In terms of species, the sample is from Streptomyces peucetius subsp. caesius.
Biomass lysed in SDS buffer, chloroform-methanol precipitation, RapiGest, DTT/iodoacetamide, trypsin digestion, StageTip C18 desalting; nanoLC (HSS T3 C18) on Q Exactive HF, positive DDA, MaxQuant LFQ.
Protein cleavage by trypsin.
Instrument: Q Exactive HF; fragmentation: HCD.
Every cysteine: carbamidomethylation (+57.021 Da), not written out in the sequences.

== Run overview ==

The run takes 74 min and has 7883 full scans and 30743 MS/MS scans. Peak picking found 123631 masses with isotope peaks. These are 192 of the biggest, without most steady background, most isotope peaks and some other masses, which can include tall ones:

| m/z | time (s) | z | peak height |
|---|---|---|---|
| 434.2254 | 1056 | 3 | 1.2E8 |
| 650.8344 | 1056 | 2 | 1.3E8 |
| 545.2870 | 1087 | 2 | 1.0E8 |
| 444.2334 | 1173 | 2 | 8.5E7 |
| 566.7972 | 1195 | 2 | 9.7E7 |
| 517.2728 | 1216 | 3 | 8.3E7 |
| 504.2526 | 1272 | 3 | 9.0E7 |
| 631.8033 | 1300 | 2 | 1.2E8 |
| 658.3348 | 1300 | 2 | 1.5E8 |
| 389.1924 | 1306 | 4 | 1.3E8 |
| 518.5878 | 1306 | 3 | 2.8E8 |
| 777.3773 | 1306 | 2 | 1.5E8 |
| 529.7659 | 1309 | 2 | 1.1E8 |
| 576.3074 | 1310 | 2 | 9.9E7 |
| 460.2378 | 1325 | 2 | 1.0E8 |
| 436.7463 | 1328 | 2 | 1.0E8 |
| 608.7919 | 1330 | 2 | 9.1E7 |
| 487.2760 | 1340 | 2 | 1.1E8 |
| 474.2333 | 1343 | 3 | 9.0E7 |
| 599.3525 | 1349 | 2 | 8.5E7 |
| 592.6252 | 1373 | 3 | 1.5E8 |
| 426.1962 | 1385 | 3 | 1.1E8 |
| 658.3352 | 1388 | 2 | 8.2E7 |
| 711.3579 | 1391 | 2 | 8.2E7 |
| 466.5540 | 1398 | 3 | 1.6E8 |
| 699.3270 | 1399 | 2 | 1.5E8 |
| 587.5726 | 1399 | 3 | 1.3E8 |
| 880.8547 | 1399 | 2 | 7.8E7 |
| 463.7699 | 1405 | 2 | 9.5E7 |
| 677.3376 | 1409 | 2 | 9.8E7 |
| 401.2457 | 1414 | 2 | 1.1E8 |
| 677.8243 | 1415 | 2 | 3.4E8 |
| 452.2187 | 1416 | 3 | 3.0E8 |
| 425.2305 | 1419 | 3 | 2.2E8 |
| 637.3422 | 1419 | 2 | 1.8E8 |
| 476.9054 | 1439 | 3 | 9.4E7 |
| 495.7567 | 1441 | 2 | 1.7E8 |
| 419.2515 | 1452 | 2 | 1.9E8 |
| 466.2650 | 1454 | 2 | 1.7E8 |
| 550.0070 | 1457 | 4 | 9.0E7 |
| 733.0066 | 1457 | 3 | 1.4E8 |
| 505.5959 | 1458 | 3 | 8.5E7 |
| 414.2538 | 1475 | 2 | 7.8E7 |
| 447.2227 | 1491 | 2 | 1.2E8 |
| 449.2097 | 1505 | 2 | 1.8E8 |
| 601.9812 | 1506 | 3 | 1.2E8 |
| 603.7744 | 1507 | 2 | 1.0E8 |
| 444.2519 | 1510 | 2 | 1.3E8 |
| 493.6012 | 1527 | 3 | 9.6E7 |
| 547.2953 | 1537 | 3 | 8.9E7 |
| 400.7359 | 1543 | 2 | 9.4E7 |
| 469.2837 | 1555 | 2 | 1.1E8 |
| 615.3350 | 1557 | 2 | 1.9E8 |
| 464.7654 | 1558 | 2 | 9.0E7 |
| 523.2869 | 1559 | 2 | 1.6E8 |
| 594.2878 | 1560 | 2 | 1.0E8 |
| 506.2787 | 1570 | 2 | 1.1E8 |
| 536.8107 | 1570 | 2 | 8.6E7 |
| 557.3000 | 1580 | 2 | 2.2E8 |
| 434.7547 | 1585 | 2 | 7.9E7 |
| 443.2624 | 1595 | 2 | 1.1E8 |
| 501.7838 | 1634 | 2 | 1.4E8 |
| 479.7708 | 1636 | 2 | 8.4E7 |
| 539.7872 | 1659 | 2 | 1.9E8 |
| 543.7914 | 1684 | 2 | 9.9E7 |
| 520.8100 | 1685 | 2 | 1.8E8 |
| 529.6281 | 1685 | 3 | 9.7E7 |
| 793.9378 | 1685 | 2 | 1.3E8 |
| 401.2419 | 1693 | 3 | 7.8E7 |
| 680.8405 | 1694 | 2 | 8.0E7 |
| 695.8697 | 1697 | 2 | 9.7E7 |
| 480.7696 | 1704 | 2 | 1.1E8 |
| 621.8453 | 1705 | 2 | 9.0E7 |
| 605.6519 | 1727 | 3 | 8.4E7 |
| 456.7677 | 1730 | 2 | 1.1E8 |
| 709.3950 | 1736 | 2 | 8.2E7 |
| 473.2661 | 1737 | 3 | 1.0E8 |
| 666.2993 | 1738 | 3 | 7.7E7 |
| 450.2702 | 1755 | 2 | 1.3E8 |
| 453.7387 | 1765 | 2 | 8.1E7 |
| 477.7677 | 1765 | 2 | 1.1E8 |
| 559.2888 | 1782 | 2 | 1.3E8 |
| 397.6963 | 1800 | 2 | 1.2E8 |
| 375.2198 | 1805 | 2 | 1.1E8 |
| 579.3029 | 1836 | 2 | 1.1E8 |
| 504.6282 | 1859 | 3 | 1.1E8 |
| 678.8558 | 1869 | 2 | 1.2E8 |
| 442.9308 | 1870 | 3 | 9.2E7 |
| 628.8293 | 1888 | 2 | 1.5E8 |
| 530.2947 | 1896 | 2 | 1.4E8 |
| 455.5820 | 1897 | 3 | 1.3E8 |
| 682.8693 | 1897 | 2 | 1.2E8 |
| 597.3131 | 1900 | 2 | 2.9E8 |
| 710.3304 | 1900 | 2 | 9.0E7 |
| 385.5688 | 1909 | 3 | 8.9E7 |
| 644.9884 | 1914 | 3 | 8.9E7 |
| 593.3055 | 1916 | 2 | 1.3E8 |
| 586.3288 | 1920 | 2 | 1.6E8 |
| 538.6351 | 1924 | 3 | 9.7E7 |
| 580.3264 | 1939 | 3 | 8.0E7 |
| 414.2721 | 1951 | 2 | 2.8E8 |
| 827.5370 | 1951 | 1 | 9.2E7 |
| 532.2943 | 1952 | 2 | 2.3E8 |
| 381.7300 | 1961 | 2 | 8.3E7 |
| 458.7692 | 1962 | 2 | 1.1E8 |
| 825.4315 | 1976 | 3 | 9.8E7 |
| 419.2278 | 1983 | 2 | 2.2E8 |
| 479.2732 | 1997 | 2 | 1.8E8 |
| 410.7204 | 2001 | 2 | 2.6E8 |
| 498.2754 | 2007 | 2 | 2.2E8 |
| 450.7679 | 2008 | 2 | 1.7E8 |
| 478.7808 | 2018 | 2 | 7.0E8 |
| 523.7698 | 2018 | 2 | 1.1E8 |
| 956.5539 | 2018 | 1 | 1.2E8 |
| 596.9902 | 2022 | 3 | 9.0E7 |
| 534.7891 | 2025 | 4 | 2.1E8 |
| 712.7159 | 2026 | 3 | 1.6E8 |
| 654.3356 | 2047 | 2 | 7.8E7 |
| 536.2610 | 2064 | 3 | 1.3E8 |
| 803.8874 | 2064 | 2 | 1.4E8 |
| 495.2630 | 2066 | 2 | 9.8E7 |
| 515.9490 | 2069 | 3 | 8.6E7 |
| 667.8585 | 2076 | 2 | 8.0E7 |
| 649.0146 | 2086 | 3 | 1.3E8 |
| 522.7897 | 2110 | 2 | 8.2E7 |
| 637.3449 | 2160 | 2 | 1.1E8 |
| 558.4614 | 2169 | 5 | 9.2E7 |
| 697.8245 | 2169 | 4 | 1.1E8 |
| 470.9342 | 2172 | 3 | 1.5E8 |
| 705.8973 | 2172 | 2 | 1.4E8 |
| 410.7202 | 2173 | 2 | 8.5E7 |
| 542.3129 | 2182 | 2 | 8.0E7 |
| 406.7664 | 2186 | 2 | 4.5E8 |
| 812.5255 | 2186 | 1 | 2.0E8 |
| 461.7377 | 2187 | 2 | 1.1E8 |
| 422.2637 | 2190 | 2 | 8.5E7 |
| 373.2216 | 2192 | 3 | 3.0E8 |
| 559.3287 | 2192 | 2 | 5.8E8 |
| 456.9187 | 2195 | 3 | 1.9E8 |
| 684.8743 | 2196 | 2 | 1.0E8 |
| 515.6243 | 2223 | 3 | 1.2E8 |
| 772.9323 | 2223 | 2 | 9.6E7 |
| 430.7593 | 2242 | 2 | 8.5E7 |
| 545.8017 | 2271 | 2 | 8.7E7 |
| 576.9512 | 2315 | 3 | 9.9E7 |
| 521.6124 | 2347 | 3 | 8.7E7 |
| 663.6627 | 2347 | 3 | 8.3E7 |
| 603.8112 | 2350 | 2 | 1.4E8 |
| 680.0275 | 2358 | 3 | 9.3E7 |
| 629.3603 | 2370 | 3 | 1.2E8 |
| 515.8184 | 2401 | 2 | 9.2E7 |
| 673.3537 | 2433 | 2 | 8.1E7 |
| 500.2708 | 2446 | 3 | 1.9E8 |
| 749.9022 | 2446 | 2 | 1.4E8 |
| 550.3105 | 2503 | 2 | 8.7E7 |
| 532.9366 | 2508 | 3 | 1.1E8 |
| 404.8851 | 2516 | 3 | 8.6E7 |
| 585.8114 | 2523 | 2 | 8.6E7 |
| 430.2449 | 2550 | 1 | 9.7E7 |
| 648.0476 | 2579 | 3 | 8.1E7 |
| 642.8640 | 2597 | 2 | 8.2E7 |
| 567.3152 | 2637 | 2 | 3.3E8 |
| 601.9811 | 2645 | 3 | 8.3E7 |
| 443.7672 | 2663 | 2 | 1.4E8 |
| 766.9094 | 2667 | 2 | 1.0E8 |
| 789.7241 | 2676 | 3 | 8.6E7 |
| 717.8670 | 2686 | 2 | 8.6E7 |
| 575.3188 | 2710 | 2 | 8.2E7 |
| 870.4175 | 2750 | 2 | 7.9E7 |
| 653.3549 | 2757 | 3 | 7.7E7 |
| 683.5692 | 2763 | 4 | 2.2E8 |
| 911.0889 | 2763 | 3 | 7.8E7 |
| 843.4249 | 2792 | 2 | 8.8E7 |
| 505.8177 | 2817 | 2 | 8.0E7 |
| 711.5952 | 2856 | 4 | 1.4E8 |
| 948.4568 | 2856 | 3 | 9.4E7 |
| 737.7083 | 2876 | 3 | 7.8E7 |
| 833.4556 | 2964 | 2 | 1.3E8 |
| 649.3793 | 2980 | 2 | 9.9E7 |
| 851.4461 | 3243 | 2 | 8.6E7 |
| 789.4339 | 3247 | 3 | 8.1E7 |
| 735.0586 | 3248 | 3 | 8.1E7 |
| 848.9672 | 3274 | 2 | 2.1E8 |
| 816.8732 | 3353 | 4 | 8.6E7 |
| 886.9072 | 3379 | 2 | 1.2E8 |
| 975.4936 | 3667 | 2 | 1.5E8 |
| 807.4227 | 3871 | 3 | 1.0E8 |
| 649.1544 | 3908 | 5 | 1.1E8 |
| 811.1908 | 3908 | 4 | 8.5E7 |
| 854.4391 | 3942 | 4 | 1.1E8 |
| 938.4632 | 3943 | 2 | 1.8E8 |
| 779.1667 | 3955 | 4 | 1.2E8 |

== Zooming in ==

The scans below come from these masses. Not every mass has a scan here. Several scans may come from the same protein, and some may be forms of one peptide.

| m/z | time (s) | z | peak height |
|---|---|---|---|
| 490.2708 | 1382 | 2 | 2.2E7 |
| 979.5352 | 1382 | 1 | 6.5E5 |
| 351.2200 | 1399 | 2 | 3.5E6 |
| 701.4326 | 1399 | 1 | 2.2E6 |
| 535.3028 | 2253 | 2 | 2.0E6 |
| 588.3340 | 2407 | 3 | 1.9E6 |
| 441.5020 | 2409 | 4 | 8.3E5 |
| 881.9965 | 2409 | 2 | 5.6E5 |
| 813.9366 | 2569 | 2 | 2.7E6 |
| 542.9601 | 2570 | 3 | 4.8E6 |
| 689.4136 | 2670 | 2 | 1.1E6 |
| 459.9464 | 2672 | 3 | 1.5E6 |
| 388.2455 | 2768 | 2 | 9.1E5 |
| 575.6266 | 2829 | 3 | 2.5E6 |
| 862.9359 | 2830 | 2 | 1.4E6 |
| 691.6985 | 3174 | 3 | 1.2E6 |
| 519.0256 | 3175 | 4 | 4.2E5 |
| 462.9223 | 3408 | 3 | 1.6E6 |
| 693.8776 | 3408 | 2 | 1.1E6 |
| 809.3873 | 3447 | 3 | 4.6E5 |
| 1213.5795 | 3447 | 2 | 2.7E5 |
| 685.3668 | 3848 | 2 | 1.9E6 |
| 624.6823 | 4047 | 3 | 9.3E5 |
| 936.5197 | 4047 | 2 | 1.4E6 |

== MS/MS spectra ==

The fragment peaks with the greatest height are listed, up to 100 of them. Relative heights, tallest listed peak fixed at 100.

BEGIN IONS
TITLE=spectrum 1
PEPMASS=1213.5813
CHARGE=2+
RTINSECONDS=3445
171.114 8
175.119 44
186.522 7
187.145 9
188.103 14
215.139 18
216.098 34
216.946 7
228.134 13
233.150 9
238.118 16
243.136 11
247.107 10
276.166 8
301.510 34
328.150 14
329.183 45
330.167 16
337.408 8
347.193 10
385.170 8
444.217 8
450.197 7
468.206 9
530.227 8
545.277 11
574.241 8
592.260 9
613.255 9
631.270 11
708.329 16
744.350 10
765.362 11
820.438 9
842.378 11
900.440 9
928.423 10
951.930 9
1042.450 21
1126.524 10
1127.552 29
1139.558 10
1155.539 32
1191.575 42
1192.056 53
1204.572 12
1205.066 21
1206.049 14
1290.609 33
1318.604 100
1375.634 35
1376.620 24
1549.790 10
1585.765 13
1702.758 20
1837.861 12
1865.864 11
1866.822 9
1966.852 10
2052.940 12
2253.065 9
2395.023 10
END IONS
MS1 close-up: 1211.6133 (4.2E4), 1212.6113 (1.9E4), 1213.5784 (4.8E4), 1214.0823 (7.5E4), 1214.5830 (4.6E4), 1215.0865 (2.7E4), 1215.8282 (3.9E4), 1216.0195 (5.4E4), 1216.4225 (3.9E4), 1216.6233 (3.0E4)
Top hit: RTEGTYGYNLYGPTEYTINTL
Confidence in the match: very high, 99%
Protein: Amino acid adenylation domain-containing protein (OGH68_30815, A0ABY6IFC3)
Marked peaks:
- int. NT-CO, 188.10
- y2-H2O, 215.14
- int. NT, 216.10
- int. NL, 228.13
- y2, 233.15
- int. PTE, 328.15
- y3-H2O, 329.18
- y3-NH3, 330.17
- y3, 347.19
- int. GPTE, 385.17
- b4, 444.22
- b5, 545.28
- int. PTEYT, 592.26
- b6, 708.33
- b7, 765.36
- b8, 928.42
- b9, 1042.45
- a10, 1127.55
- b10, 1155.54
- precursor-H2O(2+), 1204.57
- precursor-NH3(2+), 1205.07
- a11, 1290.61
- b11, 1318.60
- b12, 1375.63
- b15, 1702.76
- b16, 1865.86
- b17, 1966.85
- y20-NH3, 2253.07

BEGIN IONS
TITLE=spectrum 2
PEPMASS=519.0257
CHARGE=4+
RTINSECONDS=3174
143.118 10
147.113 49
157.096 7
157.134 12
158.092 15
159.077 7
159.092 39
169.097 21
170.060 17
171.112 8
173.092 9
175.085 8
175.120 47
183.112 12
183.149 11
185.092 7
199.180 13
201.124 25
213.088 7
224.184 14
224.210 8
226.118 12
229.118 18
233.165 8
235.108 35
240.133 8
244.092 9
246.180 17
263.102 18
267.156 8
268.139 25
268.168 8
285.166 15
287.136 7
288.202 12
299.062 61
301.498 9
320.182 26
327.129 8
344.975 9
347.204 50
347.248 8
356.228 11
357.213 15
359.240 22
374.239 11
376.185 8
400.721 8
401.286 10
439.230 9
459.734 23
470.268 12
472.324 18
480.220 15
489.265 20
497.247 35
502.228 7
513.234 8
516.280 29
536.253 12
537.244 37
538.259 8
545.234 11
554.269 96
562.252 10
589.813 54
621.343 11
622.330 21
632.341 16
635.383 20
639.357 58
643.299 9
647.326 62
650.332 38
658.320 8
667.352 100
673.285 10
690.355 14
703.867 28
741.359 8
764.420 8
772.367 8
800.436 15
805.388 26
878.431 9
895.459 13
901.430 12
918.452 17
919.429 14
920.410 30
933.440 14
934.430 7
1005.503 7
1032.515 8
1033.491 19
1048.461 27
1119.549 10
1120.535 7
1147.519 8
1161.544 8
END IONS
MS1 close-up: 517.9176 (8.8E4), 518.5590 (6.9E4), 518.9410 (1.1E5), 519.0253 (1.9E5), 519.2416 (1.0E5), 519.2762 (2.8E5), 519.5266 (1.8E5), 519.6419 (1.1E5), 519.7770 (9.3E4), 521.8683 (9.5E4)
Top hit: QRPDGLLDFLGRTDDQVK
Confidence in the match: very high, 99%
Protein: Amino acid adenylation domain-containing protein (OGH68_30815, A0ABY6IFC3)
Marked peaks:
- y1, 147.11
- y2, 246.18
- b2-H2O, 267.16
- b2-NH3, 268.14
- b2, 285.17
- y3-H2O, 356.23
- y3-NH3, 357.21
- y3, 374.24
- int. LDF, 376.19
- b8-H2O(2+), 439.23
- y8(2+), 459.73
- b4-NH3, 480.22
- y4, 489.27
- b4, 497.25
- y9(2+), 516.28
- b5-H2O, 536.25
- b5-NH3, 537.24
- b5, 554.27
- y10(2+), 589.81
- a6, 639.36
- y11(2+), 647.33
- b6-NH3, 650.33
- b6, 667.35
- y12(2+), 703.87
- b8-NH3, 878.43
- b8, 895.46
- y8-NH3, 901.43
- y8, 918.45

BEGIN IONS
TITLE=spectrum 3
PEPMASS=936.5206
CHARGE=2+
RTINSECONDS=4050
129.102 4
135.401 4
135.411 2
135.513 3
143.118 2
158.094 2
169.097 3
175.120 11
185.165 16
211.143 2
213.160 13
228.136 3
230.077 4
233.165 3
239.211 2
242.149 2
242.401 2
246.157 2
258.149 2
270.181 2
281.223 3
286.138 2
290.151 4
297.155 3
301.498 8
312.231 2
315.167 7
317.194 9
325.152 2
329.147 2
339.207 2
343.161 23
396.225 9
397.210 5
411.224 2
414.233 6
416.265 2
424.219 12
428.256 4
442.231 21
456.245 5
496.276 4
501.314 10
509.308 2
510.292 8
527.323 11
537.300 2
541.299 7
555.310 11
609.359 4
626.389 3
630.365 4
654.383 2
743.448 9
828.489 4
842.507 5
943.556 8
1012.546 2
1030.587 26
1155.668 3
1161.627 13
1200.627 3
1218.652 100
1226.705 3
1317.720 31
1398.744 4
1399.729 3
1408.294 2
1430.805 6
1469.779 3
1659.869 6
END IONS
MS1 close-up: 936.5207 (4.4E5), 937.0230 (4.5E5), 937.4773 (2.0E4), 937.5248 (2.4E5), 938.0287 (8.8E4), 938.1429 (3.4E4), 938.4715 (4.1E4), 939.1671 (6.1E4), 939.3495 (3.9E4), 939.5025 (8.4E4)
Top hit: VLGGDLVGMSTVLEAIAAR
Confidence in the match: very high, 99%
Protein: Purine nucleoside phosphorylase (OGH68_23010, A0ABY6IAL3)
Marked peaks:
- y1-NH3, 158.09
- y1, 175.12
- a2, 185.17
- b2, 213.16
- int. LGG, 228.14
- int. GGD, 230.08
- y2, 246.16
- b3, 270.18
- int. GDL, 286.14
- y3, 317.19
- int. LGGD, 343.16
- a5, 414.23
- b5-H2O, 424.22
- b5, 442.23
- y5, 501.31
- b6-H2O, 537.30
- b6, 555.31
- a7, 626.39
- y6, 630.37
- b7, 654.38
- y7, 743.45
- y8, 842.51
- y9, 943.56
- y10, 1030.59
- y11, 1161.63
- y12-H2O, 1200.63
- y12, 1218.65
- y13, 1317.72
- y14, 1430.81
- y17, 1659.87

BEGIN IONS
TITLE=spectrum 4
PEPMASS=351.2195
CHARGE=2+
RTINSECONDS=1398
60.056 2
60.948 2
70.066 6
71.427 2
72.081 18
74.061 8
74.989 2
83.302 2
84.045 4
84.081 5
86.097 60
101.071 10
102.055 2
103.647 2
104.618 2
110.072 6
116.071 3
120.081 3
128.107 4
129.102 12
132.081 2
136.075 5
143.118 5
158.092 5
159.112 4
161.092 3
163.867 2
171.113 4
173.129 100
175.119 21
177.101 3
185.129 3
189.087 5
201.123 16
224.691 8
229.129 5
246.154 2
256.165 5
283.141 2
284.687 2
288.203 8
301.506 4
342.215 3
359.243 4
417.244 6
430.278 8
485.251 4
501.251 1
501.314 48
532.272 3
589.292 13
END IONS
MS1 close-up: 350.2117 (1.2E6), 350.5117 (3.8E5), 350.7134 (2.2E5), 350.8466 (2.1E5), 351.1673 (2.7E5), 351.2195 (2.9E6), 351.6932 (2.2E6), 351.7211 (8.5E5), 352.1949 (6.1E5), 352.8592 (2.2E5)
Top hit: TVAALAR
Confidence in the match: high, 85%
Protein: Amino acid adenylation domain-containing protein (OGH68_30815, A0ABY6IFC3)
Marked peaks:
- immonium V, 72.08
- a1, 74.06
- immonium L/I, 86.10
- int. VA-CO, 143.12
- y1-NH3, 158.09
- int. VA, 171.11
- a2, 173.13
- y1, 175.12
- int. AL, 185.13
- b2, 201.12
- y2-NH3, 229.13
- y2, 246.15
- int. AAL, 256.17
- precursor-H2O(2+), 342.22
- y3, 359.24
- y4, 430.28
- y5, 501.31

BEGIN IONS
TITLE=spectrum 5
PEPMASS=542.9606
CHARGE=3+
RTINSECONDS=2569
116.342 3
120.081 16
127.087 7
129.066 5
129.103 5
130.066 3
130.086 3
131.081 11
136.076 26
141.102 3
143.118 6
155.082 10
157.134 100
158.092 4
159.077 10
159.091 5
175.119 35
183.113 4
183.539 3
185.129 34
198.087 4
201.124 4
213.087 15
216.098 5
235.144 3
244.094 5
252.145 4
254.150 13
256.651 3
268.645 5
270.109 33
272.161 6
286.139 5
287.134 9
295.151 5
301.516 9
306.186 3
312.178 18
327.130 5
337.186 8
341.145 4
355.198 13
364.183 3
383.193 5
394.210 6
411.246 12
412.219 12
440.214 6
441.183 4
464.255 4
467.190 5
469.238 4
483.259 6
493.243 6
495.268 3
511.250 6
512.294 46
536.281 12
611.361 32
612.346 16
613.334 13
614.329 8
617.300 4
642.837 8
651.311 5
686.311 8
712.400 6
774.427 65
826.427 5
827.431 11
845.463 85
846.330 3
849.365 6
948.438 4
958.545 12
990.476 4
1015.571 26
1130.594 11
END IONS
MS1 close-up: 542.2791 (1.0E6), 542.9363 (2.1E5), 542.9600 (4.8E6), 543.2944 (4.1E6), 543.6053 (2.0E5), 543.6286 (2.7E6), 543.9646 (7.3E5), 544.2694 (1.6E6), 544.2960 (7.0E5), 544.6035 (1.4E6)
Top hit: ALSAGPDGLAYVTVHR
Confidence in the match: very high, 99%
Marked peaks:
- int. GP-CO, 127.09
- int. AG, 129.07
- int. SA-CO, 131.08
- immonium Y, 136.08
- int. GP, 155.08
- a2, 157.13
- y1-NH3, 158.09
- int. SA, 159.08
- y1, 175.12
- int. LS-H2O, 183.11
- b2, 185.13
- int. SAG-H2O, 198.09
- int. LS, 201.12
- int. PD, 213.09
- int. SAG, 216.10
- b3-H2O, 254.15
- y4(2+), 256.65
- int. GPD, 270.11
- b3, 272.16
- int. DGL, 286.14
- y2-NH3, 295.15
- y5(2+), 306.19
- y2, 312.18
- int. GPDG, 327.13
- int. AGPD, 341.15
- int. PDGL, 383.19
- y3, 411.25
- y4-NH3, 495.27
- y4, 512.29
- y5, 611.36
- y11(2+), 614.33
- y12(2+), 642.84
- b8-H2O, 651.31
- y6, 774.43
- y7, 845.46
- y8, 958.55
- y9, 1015.57
- y10, 1130.59

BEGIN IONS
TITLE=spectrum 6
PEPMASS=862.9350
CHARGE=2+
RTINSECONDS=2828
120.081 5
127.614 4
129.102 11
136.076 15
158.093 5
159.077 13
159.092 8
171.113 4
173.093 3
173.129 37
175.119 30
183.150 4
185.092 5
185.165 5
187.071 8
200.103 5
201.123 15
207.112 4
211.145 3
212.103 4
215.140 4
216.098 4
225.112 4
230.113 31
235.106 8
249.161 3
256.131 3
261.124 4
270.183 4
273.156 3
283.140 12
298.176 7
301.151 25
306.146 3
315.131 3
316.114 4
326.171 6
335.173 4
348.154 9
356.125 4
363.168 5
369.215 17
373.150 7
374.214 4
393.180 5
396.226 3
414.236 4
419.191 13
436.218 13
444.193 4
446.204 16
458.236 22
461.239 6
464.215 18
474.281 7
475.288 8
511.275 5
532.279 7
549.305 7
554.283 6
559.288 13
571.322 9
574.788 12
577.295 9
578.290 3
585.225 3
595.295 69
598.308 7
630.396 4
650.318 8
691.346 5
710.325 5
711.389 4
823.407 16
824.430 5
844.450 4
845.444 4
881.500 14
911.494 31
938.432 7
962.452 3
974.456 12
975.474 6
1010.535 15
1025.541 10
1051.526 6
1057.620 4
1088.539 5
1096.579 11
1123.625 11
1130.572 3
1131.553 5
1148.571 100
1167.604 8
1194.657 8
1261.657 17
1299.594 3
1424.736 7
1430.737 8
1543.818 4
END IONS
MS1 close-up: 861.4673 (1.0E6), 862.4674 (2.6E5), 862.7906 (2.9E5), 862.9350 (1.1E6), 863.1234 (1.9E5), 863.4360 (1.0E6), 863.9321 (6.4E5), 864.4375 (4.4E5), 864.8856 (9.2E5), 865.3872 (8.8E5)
Top hit: TGAAYLPLDLDHPADR
Confidence in the match: very high, 99%
Protein: Amino acid adenylation domain-containing protein (OGH68_30815, A0ABY6IFC3)
Marked peaks:
- immonium Y, 136.08
- y1-NH3, 158.09
- b2, 159.08
- y1, 175.12
- int. LP-CO, 183.15
- int. AD, 187.07
- int. GAA, 200.10
- int. AY-CO, 207.11
- int. LP, 211.15
- b3-H2O, 212.10
- b3, 230.11
- int. AY, 235.11
- a4, 273.16
- b4-H2O, 283.14
- b4, 301.15
- int. AAY, 306.15
- int. PLD, 326.17
- int. GAAY, 363.17
- a5, 436.22
- b5-H2O, 446.20
- y4, 458.24
- b5, 464.22
- a6, 549.31
- int. PLDLD, 554.28
- b6-H2O, 559.29
- y10(2+), 574.79
- b6, 577.30
- y5, 595.30
- int. PLDLDH, 691.35
- y6, 710.33
- y7, 823.41
- y8, 938.43
- y9, 1051.53
- b11, 1130.57
- y10-NH3, 1131.55
- y10, 1148.57
- y11, 1261.66
Probably mixed in: WADWAANPATAPEAVR, charge 2, m/z 863.42; its peaks: b3 373.15, y5 571.32, y9 911.49, y10 1025.54, y11 1096.58

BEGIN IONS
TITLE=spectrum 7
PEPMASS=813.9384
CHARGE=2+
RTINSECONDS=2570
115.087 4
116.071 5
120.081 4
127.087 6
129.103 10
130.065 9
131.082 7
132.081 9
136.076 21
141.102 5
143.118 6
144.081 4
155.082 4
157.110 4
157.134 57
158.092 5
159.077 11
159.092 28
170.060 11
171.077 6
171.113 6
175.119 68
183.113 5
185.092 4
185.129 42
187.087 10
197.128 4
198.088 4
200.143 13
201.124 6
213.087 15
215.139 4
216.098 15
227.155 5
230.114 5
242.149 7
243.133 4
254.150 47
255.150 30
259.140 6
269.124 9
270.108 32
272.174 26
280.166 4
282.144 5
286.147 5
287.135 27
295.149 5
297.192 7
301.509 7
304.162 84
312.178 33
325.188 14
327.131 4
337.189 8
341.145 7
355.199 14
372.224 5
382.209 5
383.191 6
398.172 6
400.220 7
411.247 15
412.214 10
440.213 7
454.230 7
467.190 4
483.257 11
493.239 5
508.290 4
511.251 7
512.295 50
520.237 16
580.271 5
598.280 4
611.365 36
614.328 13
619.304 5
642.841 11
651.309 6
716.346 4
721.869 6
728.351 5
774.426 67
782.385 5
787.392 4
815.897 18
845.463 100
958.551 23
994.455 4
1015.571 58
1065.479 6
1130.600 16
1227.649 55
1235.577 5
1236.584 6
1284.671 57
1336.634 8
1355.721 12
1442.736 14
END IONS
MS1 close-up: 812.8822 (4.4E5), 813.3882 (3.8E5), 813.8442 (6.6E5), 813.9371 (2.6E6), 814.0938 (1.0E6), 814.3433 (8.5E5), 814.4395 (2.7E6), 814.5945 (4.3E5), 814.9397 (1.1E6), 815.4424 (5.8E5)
The same neutral mass as scan 5, in a different charge state and at about the same time. Shared peaks include that scan's y5, y6, y7, y8, y9, y10, y11(2+) and y12(2+).
Top hit: ALSAGPDGLAYVTVHR
Confidence in the match: very high, 99%
Marked peaks:
- int. GP-CO, 127.09
- int. SA-CO, 131.08
- immonium Y, 136.08
- int. GL-CO, 143.12
- int. GP, 155.08
- y1-H2O, 157.11
- a2, 157.13
- y1-NH3, 158.09
- int. SA, 159.08
- int. GL, 171.11
- y1, 175.12
- int. LS-H2O, 183.11
- int. PD-CO, 185.09
- b2, 185.13
- int. SAG-H2O, 198.09
- int. LS, 201.12
- int. PD, 213.09
- int. SAG, 216.10
- int. GLA, 242.15
- b3-H2O, 254.15
- int. GPD, 270.11
- y2-NH3, 295.15
- y2, 312.18
- b4-H2O, 325.19
- int. GPDG, 327.13
- int. AGPD, 341.15
- a5, 372.22
- b5-H2O, 382.21
- int. PDGL, 383.19
- b5, 400.22
- y3, 411.25
- int. PDGLA, 454.23
- y9(2+), 508.29
- y4, 512.30
- y5, 611.37
- y11(2+), 614.33
- y12(2+), 642.84
- b8-H2O, 651.31
- y14(2+), 721.87
- y6, 774.43
- y7, 845.46
- y8, 958.55
- y9, 1015.57
- y10, 1130.60
- y11, 1227.65
- y12, 1284.67
- y13, 1355.72
- y14, 1442.74

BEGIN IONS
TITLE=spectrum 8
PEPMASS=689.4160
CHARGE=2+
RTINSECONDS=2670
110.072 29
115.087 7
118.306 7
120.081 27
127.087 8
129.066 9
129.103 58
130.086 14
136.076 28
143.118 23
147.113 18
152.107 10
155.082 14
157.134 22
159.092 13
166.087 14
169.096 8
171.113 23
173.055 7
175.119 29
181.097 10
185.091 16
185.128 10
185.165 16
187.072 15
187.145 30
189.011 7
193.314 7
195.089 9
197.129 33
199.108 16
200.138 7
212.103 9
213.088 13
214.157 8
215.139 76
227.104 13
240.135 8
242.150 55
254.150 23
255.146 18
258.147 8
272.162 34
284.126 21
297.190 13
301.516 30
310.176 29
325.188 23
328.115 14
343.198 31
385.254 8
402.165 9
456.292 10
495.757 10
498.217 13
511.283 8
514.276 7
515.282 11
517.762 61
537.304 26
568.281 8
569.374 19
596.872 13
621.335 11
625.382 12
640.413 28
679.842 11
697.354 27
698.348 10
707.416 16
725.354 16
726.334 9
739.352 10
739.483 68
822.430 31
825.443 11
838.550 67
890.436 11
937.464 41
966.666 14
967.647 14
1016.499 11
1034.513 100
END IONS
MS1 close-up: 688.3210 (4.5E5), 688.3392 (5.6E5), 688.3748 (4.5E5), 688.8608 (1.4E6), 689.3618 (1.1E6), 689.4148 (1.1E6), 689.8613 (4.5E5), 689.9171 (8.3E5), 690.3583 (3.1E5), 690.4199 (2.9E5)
Top hit: GAGPEKVVALALPR
Confidence in the match: very high, 99%
Protein: Amino acid adenylation domain-containing protein (OGH68_30815, A0ABY6IFC3)
Marked peaks:
- b2, 129.07
- y1, 175.12
- y2-NH3, 255.15
- y3, 385.25
- y4, 456.29
- y5, 569.37
- y11(2+), 596.87
- b7-H2O, 621.34
- y12(2+), 625.38
- y6, 640.41
- y7, 739.48
- y8, 838.55

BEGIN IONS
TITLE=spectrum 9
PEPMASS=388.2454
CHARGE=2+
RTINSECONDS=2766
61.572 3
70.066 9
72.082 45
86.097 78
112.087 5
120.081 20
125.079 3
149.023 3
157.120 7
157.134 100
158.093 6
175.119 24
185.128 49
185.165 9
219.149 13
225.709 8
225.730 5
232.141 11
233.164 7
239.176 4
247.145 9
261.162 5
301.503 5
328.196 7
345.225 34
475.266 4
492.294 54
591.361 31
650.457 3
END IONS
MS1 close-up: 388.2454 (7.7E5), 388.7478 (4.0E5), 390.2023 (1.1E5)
Top hit: ALVFLGR
Confidence in the match: very high, 99%
Protein: Purine nucleoside phosphorylase (OGH68_23010, A0ABY6IAL3)
Marked peaks:
- immonium V, 72.08
- immonium L/I, 86.10
- immonium R-NH3, 112.09
- immonium F, 120.08
- a2, 157.13
- y1-NH3, 158.09
- y1, 175.12
- b2, 185.13
- int. VF-CO, 219.15
- y2, 232.14
- int. FL-CO, 233.16
- int. VF, 247.15
- int. FL, 261.16
- y3-NH3, 328.20
- y3, 345.23
- y4-NH3, 475.27
- y4, 492.29
- y5, 591.36

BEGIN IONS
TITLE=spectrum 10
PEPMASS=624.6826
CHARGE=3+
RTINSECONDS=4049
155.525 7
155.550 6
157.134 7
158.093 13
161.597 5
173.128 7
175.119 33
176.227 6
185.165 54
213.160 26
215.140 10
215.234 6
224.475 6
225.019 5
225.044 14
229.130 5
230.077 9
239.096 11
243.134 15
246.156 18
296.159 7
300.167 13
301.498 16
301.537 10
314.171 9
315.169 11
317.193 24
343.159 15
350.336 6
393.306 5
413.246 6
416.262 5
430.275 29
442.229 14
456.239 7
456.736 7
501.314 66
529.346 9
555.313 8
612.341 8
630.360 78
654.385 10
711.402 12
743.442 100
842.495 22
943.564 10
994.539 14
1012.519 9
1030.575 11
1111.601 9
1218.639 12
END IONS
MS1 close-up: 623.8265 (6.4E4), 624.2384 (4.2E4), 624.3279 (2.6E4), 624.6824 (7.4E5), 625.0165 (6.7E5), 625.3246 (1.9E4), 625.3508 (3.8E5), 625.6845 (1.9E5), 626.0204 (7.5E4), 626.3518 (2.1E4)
The same neutral mass as scan 3, at another charge and at about the same time. Recurring here: that scan's y3, y5, y6, y7, y8, y9, y10 and y12.
Top hit: VLGGDLVGMSTVLEAIAAR
Confidence in the match: very high, 99%
Protein: Purine nucleoside phosphorylase (OGH68_23010, A0ABY6IAL3)
Marked peaks:
- y1-NH3, 158.09
- y1, 175.12
- a2, 185.17
- b2, 213.16
- int. LE-CO, 215.14
- y2-NH3, 229.13
- int. GGD, 230.08
- int. LE, 243.13
- y2, 246.16
- int. LEA-H2O, 296.16
- y3-NH3, 300.17
- int. LEA, 314.17
- y3, 317.19
- int. LGGD, 343.16
- y4-NH3, 413.25
- y4, 430.28
- b5, 442.23
- y5, 501.31
- b6, 555.31
- y6-H2O, 612.34
- y6, 630.36
- b7, 654.39
- b8, 711.40
- y7, 743.44
- y8, 842.50
- y9, 943.56
- b11-H2O, 1012.52
- y10, 1030.58
- b12-H2O, 1111.60
- y12, 1218.64

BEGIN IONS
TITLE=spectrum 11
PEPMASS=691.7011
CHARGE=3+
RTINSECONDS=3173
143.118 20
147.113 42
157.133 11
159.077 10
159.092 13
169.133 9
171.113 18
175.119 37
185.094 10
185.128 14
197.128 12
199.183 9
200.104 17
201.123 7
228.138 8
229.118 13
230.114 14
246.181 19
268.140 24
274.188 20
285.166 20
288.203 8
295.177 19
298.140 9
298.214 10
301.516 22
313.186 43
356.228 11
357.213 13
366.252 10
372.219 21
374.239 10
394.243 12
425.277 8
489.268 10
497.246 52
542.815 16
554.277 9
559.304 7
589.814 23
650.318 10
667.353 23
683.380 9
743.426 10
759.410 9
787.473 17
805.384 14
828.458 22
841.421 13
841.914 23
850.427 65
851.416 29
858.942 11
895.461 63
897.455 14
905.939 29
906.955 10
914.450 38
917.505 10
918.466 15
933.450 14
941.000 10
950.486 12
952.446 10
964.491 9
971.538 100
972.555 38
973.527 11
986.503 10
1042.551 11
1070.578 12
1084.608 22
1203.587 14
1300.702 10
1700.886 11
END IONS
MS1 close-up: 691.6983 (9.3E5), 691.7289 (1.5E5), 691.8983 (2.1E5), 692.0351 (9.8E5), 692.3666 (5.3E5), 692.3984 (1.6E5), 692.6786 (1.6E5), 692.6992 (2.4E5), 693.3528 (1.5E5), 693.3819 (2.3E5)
The same neutral mass as scan 2, at another charge and at about the same time. Shared peaks include scan 2's b6, b8, y1, y2, y3, y4, y8 and y10(2+).
Top hit: QRPDGLLDFLGRTDDQVK
Confidence in the match: very high, 99%
Protein: Amino acid adenylation domain-containing protein (OGH68_30815, A0ABY6IFC3)
Marked peaks:
- y1, 147.11
- y2, 246.18
- b2-NH3, 268.14
- b2, 285.17
- y3-H2O, 356.23
- y3-NH3, 357.21
- y3, 374.24
- y4, 489.27
- b4, 497.25
- b5, 554.28
- y10(2+), 589.81
- b6-NH3, 650.32
- b6, 667.35
- b15-H2O(2+), 841.42
- b15-NH3(2+), 841.91
- b15(2+), 850.43
- b8, 895.46
- b16-NH3(2+), 905.94
- b16(2+), 914.45
- y8, 918.47
- y17-NH3(2+), 964.49
- b9, 1042.55

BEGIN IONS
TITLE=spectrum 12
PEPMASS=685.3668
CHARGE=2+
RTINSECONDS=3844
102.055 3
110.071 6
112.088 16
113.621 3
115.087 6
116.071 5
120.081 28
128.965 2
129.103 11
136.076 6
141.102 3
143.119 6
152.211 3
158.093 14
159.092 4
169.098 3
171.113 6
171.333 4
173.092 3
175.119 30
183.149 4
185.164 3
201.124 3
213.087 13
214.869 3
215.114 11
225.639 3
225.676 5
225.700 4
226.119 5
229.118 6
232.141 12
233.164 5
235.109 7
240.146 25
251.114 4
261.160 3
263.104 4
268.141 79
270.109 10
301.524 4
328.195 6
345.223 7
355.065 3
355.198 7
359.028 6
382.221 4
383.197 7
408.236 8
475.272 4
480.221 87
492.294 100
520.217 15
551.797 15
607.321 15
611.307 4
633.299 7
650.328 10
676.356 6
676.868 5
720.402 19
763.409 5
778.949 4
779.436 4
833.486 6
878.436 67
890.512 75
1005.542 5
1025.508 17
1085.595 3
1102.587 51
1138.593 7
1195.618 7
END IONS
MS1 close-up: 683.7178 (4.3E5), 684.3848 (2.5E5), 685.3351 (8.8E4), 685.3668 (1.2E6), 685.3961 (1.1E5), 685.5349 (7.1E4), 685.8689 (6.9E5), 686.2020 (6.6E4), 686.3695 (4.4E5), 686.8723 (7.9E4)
Top hit: (pyro)-QRPDGLLDFLGR
Confidence in the match: very high, 99%
Protein: Amino acid adenylation domain-containing protein (OGH68_30815, A0ABY6IFC3)
Marked peaks:
- immonium R-NH3, 112.09
- immonium F, 120.08
- int. GL-CO, 143.12
- y1-NH3, 158.09
- int. GL, 171.11
- y1, 175.12
- int. LD-CO, 201.12
- int. PD, 213.09
- y2-NH3, 215.11
- int. LD, 229.12
- y2, 232.14
- int. FL-CO, 233.16
- int. DF-CO, 235.11
- a2, 240.15
- b2-NH3, 251.11
- int. FL, 261.16
- int. DF, 263.10
- b2, 268.14
- int. PDG, 270.11
- y3-NH3, 328.20
- y3, 345.22
- y4-NH3, 475.27
- b4, 480.22
- y4, 492.29
- b5-NH3, 520.22
- y10(2+), 551.80
- y5, 607.32
- int. PDGLLD, 611.31
- b6-NH3, 633.30
- b6, 650.33
- precursor-H2O(2+), 676.36
- y6, 720.40
- b7, 763.41
- y7, 833.49
- b8, 878.44
- y8, 890.51
- y9, 1005.54
- b9, 1025.51
- y10, 1102.59
- b10, 1138.59
- b11, 1195.62

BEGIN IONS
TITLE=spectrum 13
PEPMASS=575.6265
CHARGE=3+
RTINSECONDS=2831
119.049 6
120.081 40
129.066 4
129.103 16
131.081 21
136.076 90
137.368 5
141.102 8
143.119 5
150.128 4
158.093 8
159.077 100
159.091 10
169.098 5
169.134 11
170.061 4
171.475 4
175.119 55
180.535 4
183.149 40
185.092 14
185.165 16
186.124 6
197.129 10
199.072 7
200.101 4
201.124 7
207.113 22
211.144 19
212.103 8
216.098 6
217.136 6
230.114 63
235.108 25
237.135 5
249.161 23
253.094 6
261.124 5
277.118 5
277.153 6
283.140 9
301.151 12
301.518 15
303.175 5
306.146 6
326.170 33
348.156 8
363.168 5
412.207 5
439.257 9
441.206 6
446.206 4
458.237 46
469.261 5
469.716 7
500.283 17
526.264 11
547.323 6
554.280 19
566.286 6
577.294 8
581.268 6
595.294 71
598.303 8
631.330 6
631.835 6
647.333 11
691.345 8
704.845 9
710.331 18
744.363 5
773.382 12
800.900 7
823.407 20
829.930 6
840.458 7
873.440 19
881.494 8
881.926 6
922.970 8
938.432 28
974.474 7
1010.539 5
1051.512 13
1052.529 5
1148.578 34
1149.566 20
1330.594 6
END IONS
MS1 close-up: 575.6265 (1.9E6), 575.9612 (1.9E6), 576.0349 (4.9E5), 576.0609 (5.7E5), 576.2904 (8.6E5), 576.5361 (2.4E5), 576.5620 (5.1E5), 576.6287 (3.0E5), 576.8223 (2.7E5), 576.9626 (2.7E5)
The same neutral mass as scan 6, at another charge and at about the same time. The peaks in common include that scan's y1, y4, y5, y6, y7, y8, y9 and y10.
Top hit: TGAAYLPLDLDHPADR
Confidence in the match: very high, 99%
Protein: Amino acid adenylation domain-containing protein (OGH68_30815, A0ABY6IFC3)
Marked peaks:
- int. GA, 129.07
- a2, 131.08
- immonium Y, 136.08
- int. PA-CO, 141.10
- y1-NH3, 158.09
- b2, 159.08
- int. PA, 169.10
- y1, 175.12
- int. LP-CO, 183.15
- int. AY-CO, 207.11
- int. LP, 211.14
- b3-H2O, 212.10
- b3, 230.11
- int. AY, 235.11
- int. YL-CO, 249.16
- int. DH, 253.09
- int. YL, 277.15
- b4-H2O, 283.14
- b4, 301.15
- int. AAY, 306.15
- int. PLD, 326.17
- int. GAAY, 363.17
- y7(2+), 412.21
- int. LPLD, 439.26
- y4-NH3, 441.21
- b5-H2O, 446.21
- y4, 458.24
- y8(2+), 469.72
- y9(2+), 526.26
- int. PLDLD, 554.28
- b6, 577.29
- y5, 595.29
- y11(2+), 631.33
- y11(2+) M+1, 631.84
- int. PLDLDH, 691.35
- y6, 710.33
- y7, 823.41
- y8, 938.43
- y9, 1051.51
- y10, 1148.58

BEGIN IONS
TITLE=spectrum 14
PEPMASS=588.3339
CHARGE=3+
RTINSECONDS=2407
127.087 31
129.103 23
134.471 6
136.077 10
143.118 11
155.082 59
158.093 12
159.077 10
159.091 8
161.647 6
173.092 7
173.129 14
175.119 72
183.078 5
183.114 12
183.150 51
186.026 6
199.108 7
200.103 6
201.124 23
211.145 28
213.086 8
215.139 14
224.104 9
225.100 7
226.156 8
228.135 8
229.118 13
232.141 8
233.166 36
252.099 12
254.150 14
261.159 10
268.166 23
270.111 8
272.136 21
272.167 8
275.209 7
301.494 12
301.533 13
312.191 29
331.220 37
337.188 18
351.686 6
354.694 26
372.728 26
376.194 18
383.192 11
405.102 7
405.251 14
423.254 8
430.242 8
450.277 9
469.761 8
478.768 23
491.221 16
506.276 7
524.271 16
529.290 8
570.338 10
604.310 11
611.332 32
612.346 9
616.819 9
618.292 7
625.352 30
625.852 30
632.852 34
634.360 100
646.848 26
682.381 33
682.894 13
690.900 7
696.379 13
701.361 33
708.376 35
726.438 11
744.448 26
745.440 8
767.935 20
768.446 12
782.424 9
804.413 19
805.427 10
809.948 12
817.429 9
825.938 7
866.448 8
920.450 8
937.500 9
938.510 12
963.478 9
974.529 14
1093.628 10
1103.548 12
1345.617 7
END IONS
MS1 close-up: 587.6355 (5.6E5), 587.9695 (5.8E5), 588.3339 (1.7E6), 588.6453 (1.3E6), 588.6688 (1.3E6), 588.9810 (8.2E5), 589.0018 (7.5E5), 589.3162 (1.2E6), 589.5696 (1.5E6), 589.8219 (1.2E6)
Top hit: LDGPLPLTPN(deam)GKLDRR
Confidence in the match: very high, 99%
Protein: Amino acid adenylation domain-containing protein (OGH68_30815, A0ABY6IFC3)
Marked peaks:
- y1-NH3, 158.09
- y1, 175.12
- a2, 201.12
- b2, 229.12
- int. GPL, 268.17
- int. DGP, 270.11
- int. PLT, 312.19
- y2, 331.22
- y6(2+), 372.73
- b4, 383.19
- y7(2+), 430.24
- y8-H2O(2+), 469.76
- y8(2+), 478.77
- int. PLTPN(deam), 524.27
- y9(2+), 529.29
- y11-H2O(2+), 625.35
- y11-NH3(2+), 625.85
- y11(2+), 634.36
- y12-NH3(2+), 682.38
- y12(2+), 690.90
- b14-NH3(2+), 708.38
- y6-H2O, 726.44
- y6, 744.45
- y14(2+), 767.94
- y8-H2O, 938.51

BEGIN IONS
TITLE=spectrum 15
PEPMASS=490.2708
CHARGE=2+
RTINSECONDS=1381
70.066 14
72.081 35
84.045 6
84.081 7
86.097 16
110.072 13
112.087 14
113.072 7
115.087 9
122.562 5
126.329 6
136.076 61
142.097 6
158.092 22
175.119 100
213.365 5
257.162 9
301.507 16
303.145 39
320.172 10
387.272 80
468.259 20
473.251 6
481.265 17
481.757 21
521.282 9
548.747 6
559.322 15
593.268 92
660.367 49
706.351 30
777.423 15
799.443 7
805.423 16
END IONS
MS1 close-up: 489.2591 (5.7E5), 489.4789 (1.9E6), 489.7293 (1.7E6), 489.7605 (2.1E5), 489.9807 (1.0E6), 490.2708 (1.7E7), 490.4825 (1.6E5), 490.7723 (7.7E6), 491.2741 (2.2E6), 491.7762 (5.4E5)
Top hit: YRTGDLVR
Confidence in the match: very high, 98%
Protein: Amino acid adenylation domain-containing protein (OGH68_30815, A0ABY6IFC3)
Marked peaks:
- immonium V, 72.08
- immonium L/I, 86.10
- immonium R-NH3, 112.09
- immonium Y, 136.08
- y1-NH3, 158.09
- y1, 175.12
- y2-NH3, 257.16
- b2-NH3, 303.15
- b2, 320.17
- y3, 387.27
- precursor-H2O(2+), 481.27
- precursor-NH3(2+), 481.76
- y5, 559.32
- b5, 593.27
- y6, 660.37
- b6, 706.35
- a7, 777.42
- y7-NH3, 799.44
- b7, 805.42

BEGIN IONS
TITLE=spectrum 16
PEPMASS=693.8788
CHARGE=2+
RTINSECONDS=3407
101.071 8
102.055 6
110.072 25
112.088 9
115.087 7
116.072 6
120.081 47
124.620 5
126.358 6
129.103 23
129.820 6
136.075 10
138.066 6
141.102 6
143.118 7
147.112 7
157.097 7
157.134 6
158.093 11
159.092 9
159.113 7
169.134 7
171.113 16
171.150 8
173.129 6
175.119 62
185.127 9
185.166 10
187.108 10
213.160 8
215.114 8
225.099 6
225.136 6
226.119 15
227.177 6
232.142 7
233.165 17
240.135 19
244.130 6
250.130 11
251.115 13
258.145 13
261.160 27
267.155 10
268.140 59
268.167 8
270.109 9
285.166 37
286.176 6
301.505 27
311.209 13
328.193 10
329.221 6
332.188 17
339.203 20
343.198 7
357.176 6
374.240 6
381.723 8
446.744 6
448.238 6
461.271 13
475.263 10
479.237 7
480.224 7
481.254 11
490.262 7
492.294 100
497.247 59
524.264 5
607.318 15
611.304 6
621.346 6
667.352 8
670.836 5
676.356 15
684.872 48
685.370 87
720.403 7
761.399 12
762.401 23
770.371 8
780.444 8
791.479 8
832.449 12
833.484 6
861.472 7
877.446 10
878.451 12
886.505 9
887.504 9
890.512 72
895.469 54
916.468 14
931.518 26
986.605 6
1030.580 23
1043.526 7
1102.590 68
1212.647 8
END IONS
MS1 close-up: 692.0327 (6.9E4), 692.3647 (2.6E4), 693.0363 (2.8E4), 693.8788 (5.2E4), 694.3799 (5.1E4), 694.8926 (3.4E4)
Relative to scan 12, this peptide measures about 17.02 Da heavier. Recurring here: scan 12's y1, y2, y4, y5, y6, y7, y8 and y10. Moved by the same mass: that scan's b2 to 285.17, b4 to 497.25, b6 to 667.35, b7 to 780.44, b8 to 895.47.
Top hit: QRPDGLLDFLGR
Confidence in the match: very high, 99%
Protein: Amino acid adenylation domain-containing protein (OGH68_30815, A0ABY6IFC3)
Marked peaks:
- a1, 101.07
- immonium R-NH3, 112.09
- immonium F, 120.08
- int. GL-CO, 143.12
- y1-NH3, 158.09
- int. GL, 171.11
- y1, 175.12
- y2-NH3, 215.11
- int. LL, 227.18
- y2, 232.14
- int. FL-CO, 233.17
- int. FL, 261.16
- b2-H2O, 267.16
- b2-NH3, 268.14
- int. PDG, 270.11
- b2, 285.17
- y3-NH3, 328.19
- b7-H2O(2+), 381.72
- b8(2+), 448.24
- y4-NH3, 475.26
- b4-H2O, 479.24
- b4-NH3, 480.22
- y4, 492.29
- b4, 497.25
- y5, 607.32
- int. PDGLLD, 611.30
- y11-NH3(2+), 621.35
- b6, 667.35
- precursor-H2O(2+), 684.87
- precursor-NH3(2+), 685.37
- y6, 720.40
- b7, 780.44
- y7, 833.48
- b8-H2O, 877.45
- b8-NH3, 878.45
- y8, 890.51
- b8, 895.47
- y10, 1102.59
- b11, 1212.65

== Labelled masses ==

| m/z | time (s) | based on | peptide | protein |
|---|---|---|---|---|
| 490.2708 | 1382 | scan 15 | YRTGDLVR | Amino acid adenylation domain-containing protein (A0ABY6IFC3) |
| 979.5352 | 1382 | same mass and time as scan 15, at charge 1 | YRTGDLVR | Amino acid adenylation domain-containing protein (A0ABY6IFC3) |
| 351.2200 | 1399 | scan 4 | TVAALAR | Amino acid adenylation domain-containing protein (A0ABY6IFC3) |
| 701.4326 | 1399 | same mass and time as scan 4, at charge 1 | TVAALAR | Amino acid adenylation domain-containing protein (A0ABY6IFC3) |
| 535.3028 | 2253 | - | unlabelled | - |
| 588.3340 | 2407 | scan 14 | LDGPLPLTPN(deam)GKLDRR | Amino acid adenylation domain-containing protein (A0ABY6IFC3) |
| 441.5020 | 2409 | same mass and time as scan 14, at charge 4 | LDGPLPLTPN(deam)GKLDRR | Amino acid adenylation domain-containing protein (A0ABY6IFC3) |
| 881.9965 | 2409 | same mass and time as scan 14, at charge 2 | LDGPLPLTPN(deam)GKLDRR | Amino acid adenylation domain-containing protein (A0ABY6IFC3) |
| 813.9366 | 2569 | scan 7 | ALSAGPDGLAYVTVHR | - |
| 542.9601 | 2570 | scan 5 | ALSAGPDGLAYVTVHR | - |
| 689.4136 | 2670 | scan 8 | GAGPEKVVALALPR | Amino acid adenylation domain-containing protein (A0ABY6IFC3) |
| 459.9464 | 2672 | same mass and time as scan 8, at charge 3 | GAGPEKVVALALPR | Amino acid adenylation domain-containing protein (A0ABY6IFC3) |
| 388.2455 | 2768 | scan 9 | ALVFLGR | Purine nucleoside phosphorylase (A0ABY6IAL3) |
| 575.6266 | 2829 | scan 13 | TGAAYLPLDLDHPADR | Amino acid adenylation domain-containing protein (A0ABY6IFC3) |
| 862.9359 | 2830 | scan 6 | TGAAYLPLDLDHPADR | Amino acid adenylation domain-containing protein (A0ABY6IFC3) |
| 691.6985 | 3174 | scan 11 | QRPDGLLDFLGRTDDQVK | Amino acid adenylation domain-containing protein (A0ABY6IFC3) |
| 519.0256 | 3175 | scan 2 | QRPDGLLDFLGRTDDQVK | Amino acid adenylation domain-containing protein (A0ABY6IFC3) |
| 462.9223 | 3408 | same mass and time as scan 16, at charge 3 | QRPDGLLDFLGR | Amino acid adenylation domain-containing protein (A0ABY6IFC3) |
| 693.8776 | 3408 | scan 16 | QRPDGLLDFLGR | Amino acid adenylation domain-containing protein (A0ABY6IFC3) |
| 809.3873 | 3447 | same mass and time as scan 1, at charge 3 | RTEGTYGYNLYGPTEYTINTL | Amino acid adenylation domain-containing protein (A0ABY6IFC3) |
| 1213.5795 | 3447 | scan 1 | RTEGTYGYNLYGPTEYTINTL | Amino acid adenylation domain-containing protein (A0ABY6IFC3) |
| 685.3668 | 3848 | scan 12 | (pyro)-QRPDGLLDFLGR | Amino acid adenylation domain-containing protein (A0ABY6IFC3) |
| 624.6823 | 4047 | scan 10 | VLGGDLVGMSTVLEAIAAR | Purine nucleoside phosphorylase (A0ABY6IAL3) |
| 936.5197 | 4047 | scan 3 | VLGGDLVGMSTVLEAIAAR | Purine nucleoside phosphorylase (A0ABY6IAL3) |

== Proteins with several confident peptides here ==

- Scans 1, 2, 4, 6, 8, 11, 12, 13, 14, 15 and 16: 8 peptides of Amino acid adenylation domain-containing protein (OGH68_30815, A0ABY6IFC3). These scans cover residues 936-951, 1028-1034, 1879-1886, 2675-2688, 2702-2717, 2935-2955 and 3037-3054 of its 4747 residues.
- Scans 3, 9 and 10: 2 peptides of Purine nucleoside phosphorylase (OGH68_23010, A0ABY6IAL3). These scans cover residues 90-96 and 207-225 of its 276 residues.